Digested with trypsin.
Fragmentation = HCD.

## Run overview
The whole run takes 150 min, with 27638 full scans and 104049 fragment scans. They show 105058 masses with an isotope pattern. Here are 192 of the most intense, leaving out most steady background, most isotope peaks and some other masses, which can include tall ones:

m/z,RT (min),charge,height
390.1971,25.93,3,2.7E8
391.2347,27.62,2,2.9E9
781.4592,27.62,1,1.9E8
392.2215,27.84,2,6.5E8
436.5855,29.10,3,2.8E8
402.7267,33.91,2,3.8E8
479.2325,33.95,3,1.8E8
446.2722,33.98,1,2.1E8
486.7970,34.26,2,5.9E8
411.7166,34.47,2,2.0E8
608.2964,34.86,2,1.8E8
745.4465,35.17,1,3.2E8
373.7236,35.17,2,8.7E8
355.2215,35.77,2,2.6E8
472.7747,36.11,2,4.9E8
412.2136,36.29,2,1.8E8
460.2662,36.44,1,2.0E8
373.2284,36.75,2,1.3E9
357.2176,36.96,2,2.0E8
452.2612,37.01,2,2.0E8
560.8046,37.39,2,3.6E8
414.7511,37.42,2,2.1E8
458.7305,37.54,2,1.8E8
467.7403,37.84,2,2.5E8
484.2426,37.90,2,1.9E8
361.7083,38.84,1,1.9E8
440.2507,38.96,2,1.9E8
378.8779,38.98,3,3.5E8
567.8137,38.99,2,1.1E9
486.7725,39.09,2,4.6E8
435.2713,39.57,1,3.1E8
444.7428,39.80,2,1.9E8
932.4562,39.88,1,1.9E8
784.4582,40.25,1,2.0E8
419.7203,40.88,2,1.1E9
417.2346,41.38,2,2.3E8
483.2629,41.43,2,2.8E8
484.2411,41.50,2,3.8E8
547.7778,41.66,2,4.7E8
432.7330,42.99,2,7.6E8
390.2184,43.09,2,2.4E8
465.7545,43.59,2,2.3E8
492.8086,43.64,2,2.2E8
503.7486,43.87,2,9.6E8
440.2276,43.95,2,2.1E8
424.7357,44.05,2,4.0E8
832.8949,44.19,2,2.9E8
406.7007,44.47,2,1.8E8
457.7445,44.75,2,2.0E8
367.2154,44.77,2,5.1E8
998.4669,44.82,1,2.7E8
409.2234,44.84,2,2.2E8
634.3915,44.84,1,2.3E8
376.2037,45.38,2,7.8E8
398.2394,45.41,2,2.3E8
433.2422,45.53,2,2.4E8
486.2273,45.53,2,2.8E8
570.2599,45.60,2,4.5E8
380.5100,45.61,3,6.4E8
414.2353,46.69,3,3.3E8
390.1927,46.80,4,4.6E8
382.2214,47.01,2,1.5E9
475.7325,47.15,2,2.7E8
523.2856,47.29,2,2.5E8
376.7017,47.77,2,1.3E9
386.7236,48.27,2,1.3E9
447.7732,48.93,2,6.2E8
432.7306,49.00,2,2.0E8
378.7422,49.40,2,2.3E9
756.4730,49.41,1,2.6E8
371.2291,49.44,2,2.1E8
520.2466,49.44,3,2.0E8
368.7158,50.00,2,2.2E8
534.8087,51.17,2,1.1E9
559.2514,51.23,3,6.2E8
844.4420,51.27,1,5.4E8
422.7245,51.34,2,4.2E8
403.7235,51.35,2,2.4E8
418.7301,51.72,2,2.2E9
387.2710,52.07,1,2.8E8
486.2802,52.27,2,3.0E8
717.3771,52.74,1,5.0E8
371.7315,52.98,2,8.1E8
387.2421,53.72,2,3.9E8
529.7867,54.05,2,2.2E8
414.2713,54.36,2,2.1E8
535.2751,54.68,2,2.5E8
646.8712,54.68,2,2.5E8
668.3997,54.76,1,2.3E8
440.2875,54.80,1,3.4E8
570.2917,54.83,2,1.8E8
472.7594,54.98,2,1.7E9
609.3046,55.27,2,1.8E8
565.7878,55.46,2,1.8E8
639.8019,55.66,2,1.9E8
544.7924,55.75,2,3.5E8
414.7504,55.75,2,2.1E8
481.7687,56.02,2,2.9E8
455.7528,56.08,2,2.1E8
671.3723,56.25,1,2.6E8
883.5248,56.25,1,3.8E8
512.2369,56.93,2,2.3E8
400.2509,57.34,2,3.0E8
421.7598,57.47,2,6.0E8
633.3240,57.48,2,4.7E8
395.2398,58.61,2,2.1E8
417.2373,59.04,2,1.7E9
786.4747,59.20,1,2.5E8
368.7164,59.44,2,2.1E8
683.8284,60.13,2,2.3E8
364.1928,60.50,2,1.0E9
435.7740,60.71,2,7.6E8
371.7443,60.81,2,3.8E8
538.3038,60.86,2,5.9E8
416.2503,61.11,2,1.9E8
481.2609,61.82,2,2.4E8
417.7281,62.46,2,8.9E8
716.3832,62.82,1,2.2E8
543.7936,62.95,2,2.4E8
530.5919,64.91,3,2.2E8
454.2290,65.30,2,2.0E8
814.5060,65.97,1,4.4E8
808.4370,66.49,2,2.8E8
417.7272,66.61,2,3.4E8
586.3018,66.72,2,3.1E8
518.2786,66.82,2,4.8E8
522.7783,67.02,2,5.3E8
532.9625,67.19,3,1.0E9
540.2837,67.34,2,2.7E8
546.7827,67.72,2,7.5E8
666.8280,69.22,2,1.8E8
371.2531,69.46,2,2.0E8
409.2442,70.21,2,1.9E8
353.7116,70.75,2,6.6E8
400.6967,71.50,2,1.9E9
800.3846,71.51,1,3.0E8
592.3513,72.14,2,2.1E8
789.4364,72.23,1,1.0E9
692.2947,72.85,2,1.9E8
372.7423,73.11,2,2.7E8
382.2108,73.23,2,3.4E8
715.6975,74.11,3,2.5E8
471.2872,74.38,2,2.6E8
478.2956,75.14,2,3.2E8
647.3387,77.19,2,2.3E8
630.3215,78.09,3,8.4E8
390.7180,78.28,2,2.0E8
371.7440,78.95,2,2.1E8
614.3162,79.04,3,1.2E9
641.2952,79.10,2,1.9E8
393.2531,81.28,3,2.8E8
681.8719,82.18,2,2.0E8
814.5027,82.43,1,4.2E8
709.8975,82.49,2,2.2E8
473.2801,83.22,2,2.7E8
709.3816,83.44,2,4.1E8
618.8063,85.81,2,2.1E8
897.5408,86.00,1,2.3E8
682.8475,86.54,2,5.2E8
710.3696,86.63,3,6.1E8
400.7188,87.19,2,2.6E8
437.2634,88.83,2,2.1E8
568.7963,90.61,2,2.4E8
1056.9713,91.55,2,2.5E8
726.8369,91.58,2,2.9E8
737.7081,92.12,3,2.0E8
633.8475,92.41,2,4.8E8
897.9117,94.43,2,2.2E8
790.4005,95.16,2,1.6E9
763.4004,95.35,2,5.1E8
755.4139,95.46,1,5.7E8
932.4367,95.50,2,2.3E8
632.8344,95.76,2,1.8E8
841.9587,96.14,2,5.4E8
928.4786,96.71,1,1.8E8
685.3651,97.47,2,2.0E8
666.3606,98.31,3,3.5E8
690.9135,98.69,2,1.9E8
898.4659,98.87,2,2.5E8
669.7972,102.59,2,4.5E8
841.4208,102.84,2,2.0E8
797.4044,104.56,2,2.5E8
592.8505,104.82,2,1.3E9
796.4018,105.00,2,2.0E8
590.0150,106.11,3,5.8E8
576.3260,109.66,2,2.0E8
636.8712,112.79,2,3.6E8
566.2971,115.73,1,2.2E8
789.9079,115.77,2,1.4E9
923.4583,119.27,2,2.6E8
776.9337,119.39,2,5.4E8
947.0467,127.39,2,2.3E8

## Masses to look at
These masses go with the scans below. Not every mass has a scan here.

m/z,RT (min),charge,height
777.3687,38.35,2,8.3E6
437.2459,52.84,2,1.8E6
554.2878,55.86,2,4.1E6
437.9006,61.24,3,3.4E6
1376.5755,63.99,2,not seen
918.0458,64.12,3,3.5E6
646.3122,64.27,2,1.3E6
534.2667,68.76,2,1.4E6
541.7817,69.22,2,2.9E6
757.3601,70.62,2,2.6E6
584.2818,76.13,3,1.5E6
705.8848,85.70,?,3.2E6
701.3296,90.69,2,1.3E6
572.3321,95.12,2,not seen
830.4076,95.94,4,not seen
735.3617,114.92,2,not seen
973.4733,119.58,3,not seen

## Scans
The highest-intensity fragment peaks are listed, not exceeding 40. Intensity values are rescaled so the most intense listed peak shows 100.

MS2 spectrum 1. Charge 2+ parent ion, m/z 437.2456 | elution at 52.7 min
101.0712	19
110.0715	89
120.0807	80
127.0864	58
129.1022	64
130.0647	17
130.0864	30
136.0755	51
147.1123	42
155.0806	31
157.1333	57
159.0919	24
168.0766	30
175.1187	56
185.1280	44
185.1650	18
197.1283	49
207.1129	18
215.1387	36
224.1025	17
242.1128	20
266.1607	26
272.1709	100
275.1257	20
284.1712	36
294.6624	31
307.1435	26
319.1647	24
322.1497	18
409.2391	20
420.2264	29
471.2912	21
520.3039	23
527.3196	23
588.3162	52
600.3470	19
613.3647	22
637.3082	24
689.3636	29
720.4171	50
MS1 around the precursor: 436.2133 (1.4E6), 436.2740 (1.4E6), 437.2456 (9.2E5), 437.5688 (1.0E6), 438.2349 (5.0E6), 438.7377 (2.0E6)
Plausible peptides:
1. ALTPALC[Carbamidomethyl]K: 99%
Annotation: 147.1123: y_1, 307.1435: y_2, 420.2264: y_3, 588.3162: y_5, 294.6624: y_5^2, 689.3636: y_6, 185.1280: b_2, 129.1022: y_1-H2O, 130.0864: y_1-NH3, 157.1333: a_2

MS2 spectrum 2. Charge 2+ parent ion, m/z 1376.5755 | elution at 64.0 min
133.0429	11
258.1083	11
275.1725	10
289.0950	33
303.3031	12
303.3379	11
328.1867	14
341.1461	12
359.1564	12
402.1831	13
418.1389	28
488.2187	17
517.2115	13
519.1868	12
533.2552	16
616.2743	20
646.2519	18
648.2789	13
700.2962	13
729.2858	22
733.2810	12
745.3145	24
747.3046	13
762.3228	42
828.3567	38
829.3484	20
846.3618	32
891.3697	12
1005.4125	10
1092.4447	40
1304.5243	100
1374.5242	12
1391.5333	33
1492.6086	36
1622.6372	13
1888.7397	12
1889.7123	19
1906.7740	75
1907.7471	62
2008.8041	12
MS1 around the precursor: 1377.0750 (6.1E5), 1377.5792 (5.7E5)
Plausible peptides:
1. VDLC[Carbamidomethyl]QETPSTETSPDSNEGGDEEQK: 99%
Annotation: 275.1725: y_2, 533.2552: y_4, 648.2789: y_5, 762.3228: y_7, 891.3697: y_8, 1005.4125: y_9, 1092.4447: y_10, 1304.5243: y_12, 1391.5333: y_13, 1492.6086: y_14, 1906.7740: y_18, 328.1867: b_3, 488.2187: b_4, 616.2743: b_5, 745.3145: b_6, 846.3618: b_7, 1374.5242: y_13-NH3, 1888.7397: y_18-H2O, 828.3567: b_7-H2O, 829.3484: b_7-NH3, 258.1083: internal-QE, 289.0950: internal-C[Carbamidomethyl]Q, 341.1461: internal-QET-H2O, 359.1564: internal-QET, 402.1831: internal-LC[Carbamidomethyl]Q, 418.1389: internal-C[Carbamidomethyl]QE, 519.1868: internal-C[Carbamidomethyl]QET, 133.0429: imm C(cam)

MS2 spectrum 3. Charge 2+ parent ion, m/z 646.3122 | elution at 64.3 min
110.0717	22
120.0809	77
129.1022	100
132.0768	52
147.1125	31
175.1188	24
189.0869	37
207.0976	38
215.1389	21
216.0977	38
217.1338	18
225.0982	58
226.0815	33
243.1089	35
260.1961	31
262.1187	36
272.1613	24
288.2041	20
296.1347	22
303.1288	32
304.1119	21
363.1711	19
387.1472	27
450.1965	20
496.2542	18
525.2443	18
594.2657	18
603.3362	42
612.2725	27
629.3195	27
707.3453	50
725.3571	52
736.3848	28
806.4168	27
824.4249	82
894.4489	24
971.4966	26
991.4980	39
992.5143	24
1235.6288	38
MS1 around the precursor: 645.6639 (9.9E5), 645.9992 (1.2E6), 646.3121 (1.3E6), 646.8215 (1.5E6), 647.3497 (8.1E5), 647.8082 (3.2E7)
Plausible peptides:
1. SHATQSLVFNTS: 90%
Annotation: 207.0976: y_2, 225.0982: b_2, 296.1347: b_3, 525.2443: b_5, 612.2725: b_6, 725.3571: b_7, 824.4249: b_8, 971.4966: b_9, 189.0869: y_2-H2O, 303.1288: y_3-H2O, 304.1119: y_3-NH3, 450.1965: y_4-H2O, 594.2657: b_6-H2O, 707.3453: b_7-H2O, 806.4168: b_8-H2O, 216.0977: internal-QS, 262.1187: internal-FN, 110.0717: imm H, 120.0809: imm F

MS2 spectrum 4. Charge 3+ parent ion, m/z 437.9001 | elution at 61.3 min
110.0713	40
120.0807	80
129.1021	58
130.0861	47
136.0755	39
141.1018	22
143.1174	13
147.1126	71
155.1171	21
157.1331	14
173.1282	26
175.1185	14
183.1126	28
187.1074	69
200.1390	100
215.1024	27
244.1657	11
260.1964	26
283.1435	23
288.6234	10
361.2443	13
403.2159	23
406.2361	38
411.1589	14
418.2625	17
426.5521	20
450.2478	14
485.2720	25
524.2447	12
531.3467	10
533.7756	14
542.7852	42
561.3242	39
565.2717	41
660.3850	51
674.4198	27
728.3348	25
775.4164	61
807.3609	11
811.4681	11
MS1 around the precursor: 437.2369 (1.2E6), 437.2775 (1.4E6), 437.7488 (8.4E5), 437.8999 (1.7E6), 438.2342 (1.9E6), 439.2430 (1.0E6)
Plausible peptides: none found

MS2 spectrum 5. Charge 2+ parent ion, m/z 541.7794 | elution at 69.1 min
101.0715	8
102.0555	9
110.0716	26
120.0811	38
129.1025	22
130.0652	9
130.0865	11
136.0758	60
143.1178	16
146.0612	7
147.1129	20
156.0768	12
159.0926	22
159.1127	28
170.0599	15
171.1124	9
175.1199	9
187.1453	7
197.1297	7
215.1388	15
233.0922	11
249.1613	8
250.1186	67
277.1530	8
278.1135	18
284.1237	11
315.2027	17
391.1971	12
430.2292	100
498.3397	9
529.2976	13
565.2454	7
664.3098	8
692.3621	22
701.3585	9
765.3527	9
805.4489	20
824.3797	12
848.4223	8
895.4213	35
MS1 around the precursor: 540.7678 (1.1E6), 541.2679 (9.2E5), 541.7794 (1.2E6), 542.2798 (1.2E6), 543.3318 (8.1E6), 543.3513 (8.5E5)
Plausible peptides:
1. NYIYVPGEK: 99%
Annotation: 147.1129: y_1, 430.2292: y_4, 529.2976: y_5, 692.3621: y_6, 805.4489: y_7, 278.1135: b_2, 391.1971: b_3, 129.1025: y_1-H2O, 130.0865: y_1-NH3, 250.1186: a_2, 197.1297: internal-VP, 249.1613: internal-YI-CO, 277.1530: internal-YI, 284.1237: internal-PGE, 102.0555: imm E, 136.0758: imm Y

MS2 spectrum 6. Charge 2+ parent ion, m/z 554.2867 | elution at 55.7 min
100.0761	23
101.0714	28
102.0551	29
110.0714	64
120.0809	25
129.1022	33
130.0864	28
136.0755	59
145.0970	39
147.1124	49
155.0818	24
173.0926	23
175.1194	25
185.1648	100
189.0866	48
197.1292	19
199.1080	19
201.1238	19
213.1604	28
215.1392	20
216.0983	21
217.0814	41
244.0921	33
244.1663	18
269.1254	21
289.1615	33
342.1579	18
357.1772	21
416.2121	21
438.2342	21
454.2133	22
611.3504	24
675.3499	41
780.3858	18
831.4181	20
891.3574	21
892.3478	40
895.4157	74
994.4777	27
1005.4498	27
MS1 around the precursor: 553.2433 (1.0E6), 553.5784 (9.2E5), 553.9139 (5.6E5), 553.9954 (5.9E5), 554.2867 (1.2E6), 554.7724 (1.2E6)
Plausible peptides:
1. IVDNLDYQK: 99%
Annotation: 147.1124: y_1, 438.2342: y_3, 780.3858: y_6, 895.4157: y_7, 994.4777: y_8, 213.1604: b_2, 129.1022: y_1-H2O, 130.0864: y_1-NH3, 185.1648: a_2, 101.0714: imm Q, 136.0755: imm Y

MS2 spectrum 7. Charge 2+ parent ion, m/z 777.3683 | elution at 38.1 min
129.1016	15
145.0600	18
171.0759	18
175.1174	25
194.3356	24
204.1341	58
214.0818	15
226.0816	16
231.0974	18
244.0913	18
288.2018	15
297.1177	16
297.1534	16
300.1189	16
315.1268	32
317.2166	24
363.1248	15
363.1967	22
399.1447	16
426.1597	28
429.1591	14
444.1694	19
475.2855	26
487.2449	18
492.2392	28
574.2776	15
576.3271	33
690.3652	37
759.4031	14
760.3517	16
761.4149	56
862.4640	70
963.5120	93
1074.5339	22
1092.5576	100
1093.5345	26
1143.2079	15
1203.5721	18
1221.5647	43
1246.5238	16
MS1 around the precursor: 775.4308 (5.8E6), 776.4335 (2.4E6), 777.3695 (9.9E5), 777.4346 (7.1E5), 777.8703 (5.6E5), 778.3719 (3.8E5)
Plausible peptides:
1. SGSTEETTANTGTIGK: 99%
Annotation: 204.1341: y_2, 317.2166: y_3, 475.2855: y_5, 576.3271: y_6, 690.3652: y_7, 761.4149: y_8, 862.4640: y_9, 963.5120: y_10, 1092.5576: y_11, 145.0600: b_2, 129.1016: y_1-H2O, 1074.5339: y_11-H2O, 1203.5721: y_12-H2O, 214.0818: b_3-H2O, 315.1268: b_4-H2O, 444.1694: b_5-H2O, 231.0974: internal-TE

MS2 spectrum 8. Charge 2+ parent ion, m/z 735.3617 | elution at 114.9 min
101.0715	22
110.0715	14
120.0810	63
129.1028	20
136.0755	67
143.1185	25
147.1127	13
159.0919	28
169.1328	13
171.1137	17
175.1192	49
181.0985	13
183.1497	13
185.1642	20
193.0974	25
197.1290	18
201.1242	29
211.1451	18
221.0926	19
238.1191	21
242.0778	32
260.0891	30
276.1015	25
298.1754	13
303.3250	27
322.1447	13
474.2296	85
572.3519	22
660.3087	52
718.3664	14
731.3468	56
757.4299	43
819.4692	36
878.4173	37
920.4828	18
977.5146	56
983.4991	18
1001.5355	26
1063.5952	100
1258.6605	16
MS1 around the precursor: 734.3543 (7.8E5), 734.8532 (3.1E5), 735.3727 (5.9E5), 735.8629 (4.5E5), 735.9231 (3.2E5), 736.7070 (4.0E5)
Plausible peptides:
1. GYGSQGYGQGLNLR: 90%
Annotation: 175.1192: y_1, 572.3519: y_5, 757.4299: y_7, 977.5146: y_9, 221.0926: b_2, 193.0974: a_2, 101.0715: imm Q, 136.0755: imm Y

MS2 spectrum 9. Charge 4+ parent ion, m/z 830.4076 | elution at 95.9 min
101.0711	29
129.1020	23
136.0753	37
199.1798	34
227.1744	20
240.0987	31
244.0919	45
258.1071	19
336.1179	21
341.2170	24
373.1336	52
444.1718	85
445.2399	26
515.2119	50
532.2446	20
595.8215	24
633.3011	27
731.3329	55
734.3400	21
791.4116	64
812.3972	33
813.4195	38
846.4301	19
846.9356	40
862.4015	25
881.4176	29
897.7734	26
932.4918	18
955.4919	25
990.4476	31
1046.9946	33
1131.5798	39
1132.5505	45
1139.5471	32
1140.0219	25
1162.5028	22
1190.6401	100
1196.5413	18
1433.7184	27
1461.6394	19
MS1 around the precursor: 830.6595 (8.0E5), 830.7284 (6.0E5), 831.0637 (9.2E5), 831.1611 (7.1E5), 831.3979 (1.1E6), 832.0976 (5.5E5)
Plausible peptides:
1. [Acetyl]-SQDAAIAEQTPVEHLSAVDSASHSVLSTPSNK: 90%
Annotation: 445.2399: y_4, 932.4918: y_9, 1131.5798: y_22^2, 897.7734: y_26^3, 258.1071: b_2, 373.1336: b_3, 444.1718: b_4, 515.2119: b_5, 129.1020: y_1-H2O, 240.0987: b_2-H2O, 101.0711: imm Q

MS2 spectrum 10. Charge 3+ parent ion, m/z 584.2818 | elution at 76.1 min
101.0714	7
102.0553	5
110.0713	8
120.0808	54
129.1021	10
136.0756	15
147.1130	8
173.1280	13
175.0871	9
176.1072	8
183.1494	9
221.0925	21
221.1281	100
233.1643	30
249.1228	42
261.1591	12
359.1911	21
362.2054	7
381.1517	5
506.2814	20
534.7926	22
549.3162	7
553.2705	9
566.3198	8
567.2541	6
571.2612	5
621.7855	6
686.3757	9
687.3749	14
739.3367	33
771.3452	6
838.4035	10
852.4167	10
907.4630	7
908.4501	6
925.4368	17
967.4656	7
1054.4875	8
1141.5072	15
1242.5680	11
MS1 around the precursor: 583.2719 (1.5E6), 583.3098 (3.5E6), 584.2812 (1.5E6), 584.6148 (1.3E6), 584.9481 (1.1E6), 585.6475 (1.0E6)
Plausible peptides:
1. TFLFTSESVGEGHPDK: 99%
Annotation: 147.1130: y_1, 359.1911: y_3, 553.2705: y_5, 739.3367: y_7, 838.4035: y_8, 925.4368: y_9, 1054.4875: y_10, 1141.5072: y_11, 571.2612: y_11^2, 1242.5680: y_12, 621.7855: y_12^2, 249.1228: b_2, 362.2054: b_3, 129.1021: y_1-H2O, 221.1281: a_2, 233.1643: internal-FL-CO, 261.1591: internal-FL, 381.1517: internal-GEGH, 102.0553: imm E, 110.0713: imm H, 120.0808: imm F

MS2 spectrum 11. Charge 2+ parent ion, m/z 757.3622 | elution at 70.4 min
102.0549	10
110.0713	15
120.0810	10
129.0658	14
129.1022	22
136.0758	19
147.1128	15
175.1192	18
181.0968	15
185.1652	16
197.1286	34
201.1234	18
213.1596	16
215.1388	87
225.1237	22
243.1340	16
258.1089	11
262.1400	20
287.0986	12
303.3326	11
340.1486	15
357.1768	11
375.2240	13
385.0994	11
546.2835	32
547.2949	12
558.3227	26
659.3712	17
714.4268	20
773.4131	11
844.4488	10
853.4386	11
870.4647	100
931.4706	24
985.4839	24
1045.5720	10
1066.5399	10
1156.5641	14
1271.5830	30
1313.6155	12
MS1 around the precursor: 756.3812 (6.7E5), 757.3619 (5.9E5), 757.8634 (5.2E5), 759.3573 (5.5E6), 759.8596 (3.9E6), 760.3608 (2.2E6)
Plausible peptides:
1. EIDGNDPNLGNLDK: 99%
Annotation: 147.1128: y_1, 262.1400: y_2, 375.2240: y_3, 546.2835: y_5, 659.3712: y_6, 773.4131: y_7, 870.4647: y_8, 985.4839: y_9, 1156.5641: y_11, 1271.5830: y_12, 243.1340: b_2, 129.1022: y_1-H2O, 853.4386: y_8-NH3, 225.1237: b_2-H2O, 340.1486: b_3-H2O, 102.0549: a_1, 215.1388: a_2, 287.0986: internal-DGN

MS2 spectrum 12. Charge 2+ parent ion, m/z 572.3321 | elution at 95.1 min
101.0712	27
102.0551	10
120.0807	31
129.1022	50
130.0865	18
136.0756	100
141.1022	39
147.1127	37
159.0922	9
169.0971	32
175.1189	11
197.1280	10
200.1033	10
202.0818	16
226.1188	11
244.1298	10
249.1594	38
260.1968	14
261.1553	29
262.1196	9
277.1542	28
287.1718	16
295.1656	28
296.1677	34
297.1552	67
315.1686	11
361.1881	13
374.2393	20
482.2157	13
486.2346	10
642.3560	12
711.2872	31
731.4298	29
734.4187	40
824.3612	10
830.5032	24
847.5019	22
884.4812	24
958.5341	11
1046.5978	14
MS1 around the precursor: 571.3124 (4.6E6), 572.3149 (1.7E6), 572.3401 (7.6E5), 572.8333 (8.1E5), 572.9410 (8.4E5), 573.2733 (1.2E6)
Plausible peptides:
1. PAQIGGFVLNK: 99%
Annotation: 147.1127: y_1, 261.1553: y_2, 374.2393: y_3, 734.4187: y_7, 847.5019: y_8, 1046.5978: y_10, 169.0971: b_2, 297.1552: b_3, 129.1022: y_1-H2O, 130.0865: y_1-NH3, 244.1298: y_2-NH3, 958.5341: y_9-NH3, 141.1022: a_2, 262.1196: internal-GGF, 361.1881: internal-GGFV, 101.0712: imm Q, 120.0807: imm F

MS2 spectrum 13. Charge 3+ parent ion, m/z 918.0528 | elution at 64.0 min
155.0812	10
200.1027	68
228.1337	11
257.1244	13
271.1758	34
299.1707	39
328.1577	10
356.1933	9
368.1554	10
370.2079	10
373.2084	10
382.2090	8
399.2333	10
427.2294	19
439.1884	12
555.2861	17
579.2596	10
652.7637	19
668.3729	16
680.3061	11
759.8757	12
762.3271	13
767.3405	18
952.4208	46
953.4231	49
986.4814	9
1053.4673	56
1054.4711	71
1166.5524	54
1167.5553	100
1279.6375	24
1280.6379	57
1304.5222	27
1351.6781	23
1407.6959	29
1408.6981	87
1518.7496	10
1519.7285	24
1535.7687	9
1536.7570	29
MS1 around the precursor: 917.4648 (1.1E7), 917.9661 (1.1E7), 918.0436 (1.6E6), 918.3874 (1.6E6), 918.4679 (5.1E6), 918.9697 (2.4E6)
Plausible peptides:
1. VDLC[Carbamidomethyl]QETPSTETSPDSNEGGDEEQK: 60%
Annotation: 762.3271: y_7, 1304.5222: y_12, 652.7637: y_12^2

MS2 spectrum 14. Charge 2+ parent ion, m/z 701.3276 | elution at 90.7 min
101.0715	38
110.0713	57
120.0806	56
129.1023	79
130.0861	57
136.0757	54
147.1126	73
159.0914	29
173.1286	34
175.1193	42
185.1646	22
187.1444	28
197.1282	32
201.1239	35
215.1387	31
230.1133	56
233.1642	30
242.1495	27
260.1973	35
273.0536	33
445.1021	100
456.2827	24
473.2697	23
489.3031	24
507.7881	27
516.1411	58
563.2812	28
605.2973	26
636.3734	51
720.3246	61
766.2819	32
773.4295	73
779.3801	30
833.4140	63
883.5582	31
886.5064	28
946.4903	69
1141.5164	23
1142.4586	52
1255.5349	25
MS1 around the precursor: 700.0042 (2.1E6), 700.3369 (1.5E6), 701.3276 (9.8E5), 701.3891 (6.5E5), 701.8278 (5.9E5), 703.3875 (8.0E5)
Plausible peptides:
1. C[Pyro-carbamidomethyl]EDGALHFTQLK: 75%
Annotation: 147.1126: y_1, 260.1973: y_2, 489.3031: y_4, 636.3734: y_5, 773.4295: y_6, 886.5064: y_7, 507.7881: y_9^2, 273.0536: b_2, 445.1021: b_4, 516.1411: b_5, 766.2819: b_7, 1142.4586: b_10, 1255.5349: b_11, 129.1023: y_1-H2O, 130.0861: y_1-NH3, 230.1133: internal-TQ, 242.1495: internal-QL, 101.0715: imm Q, 110.0713: imm H, 120.0806: imm F

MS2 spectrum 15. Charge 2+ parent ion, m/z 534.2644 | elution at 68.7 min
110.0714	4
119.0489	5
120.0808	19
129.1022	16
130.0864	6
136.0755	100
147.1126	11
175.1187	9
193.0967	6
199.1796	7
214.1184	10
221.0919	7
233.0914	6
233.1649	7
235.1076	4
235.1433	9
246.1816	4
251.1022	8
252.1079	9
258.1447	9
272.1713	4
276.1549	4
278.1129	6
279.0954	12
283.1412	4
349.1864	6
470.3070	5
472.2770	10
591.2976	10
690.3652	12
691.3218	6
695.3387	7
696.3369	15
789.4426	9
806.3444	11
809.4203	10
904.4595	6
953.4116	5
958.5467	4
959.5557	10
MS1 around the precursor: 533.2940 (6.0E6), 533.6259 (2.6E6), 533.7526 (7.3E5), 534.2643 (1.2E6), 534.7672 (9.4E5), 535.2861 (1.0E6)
Plausible peptides:
1. YDVVSDIEK: 99%
Annotation: 147.1126: y_1, 276.1549: y_2, 591.2976: y_5, 690.3652: y_6, 904.4595: y_8, 279.0954: b_2, 129.1022: y_1-H2O, 130.0864: y_1-NH3, 258.1447: y_2-H2O, 251.1022: a_2, 136.0755: imm Y

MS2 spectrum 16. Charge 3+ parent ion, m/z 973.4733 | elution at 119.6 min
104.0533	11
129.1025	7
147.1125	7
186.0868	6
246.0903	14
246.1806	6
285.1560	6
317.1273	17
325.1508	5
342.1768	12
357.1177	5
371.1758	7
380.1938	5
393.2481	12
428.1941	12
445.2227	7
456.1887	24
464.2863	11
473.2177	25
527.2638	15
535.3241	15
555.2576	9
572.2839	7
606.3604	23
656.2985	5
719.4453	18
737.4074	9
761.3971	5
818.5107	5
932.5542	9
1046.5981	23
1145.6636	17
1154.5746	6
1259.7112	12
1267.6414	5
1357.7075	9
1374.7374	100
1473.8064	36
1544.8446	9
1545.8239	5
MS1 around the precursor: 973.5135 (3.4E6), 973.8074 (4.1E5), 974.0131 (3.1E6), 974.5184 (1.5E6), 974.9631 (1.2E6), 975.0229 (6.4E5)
Plausible peptides:
1. SHM[Oxidation]SNFLC[Carbamidomethyl]YGNPLILSEFSGSSNVLK picked at isotope +1: 50%
Annotation: 147.1125: y_1, 1154.5746: y_11, 1267.6414: y_12, 129.1025: y_1-H2O, 104.0533: imm M

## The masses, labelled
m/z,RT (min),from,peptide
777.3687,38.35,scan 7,SGSTEETTANTGTIGK
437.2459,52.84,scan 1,ALTPALC[Carbamidomethyl]K
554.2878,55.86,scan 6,IVDNLDYQK
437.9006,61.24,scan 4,no label
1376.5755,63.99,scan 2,VDLC[Carbamidomethyl]QETPSTETSPDSNEGGDEEQK
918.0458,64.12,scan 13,VDLC[Carbamidomethyl]QETPSTETSPDSNEGGDEEQK (uncertain)
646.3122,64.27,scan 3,SHATQSLVFNTS
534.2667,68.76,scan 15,YDVVSDIEK
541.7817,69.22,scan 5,NYIYVPGEK
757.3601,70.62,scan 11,EIDGNDPNLGNLDK
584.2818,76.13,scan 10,TFLFTSESVGEGHPDK
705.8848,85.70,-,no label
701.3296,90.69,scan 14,C[Pyro-carbamidomethyl]EDGALHFTQLK (uncertain)
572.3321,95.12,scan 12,PAQIGGFVLNK
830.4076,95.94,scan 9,[Acetyl]-SQDAAIAEQTPVEHLSAVDSASHSVLSTPSNK
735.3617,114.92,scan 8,GYGSQGYGQGLNLR
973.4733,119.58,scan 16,SHM[Oxidation]SNFLC[Carbamidomethyl]YGNPLILSEFSGSSNVLK picked at isotope +1 (uncertain)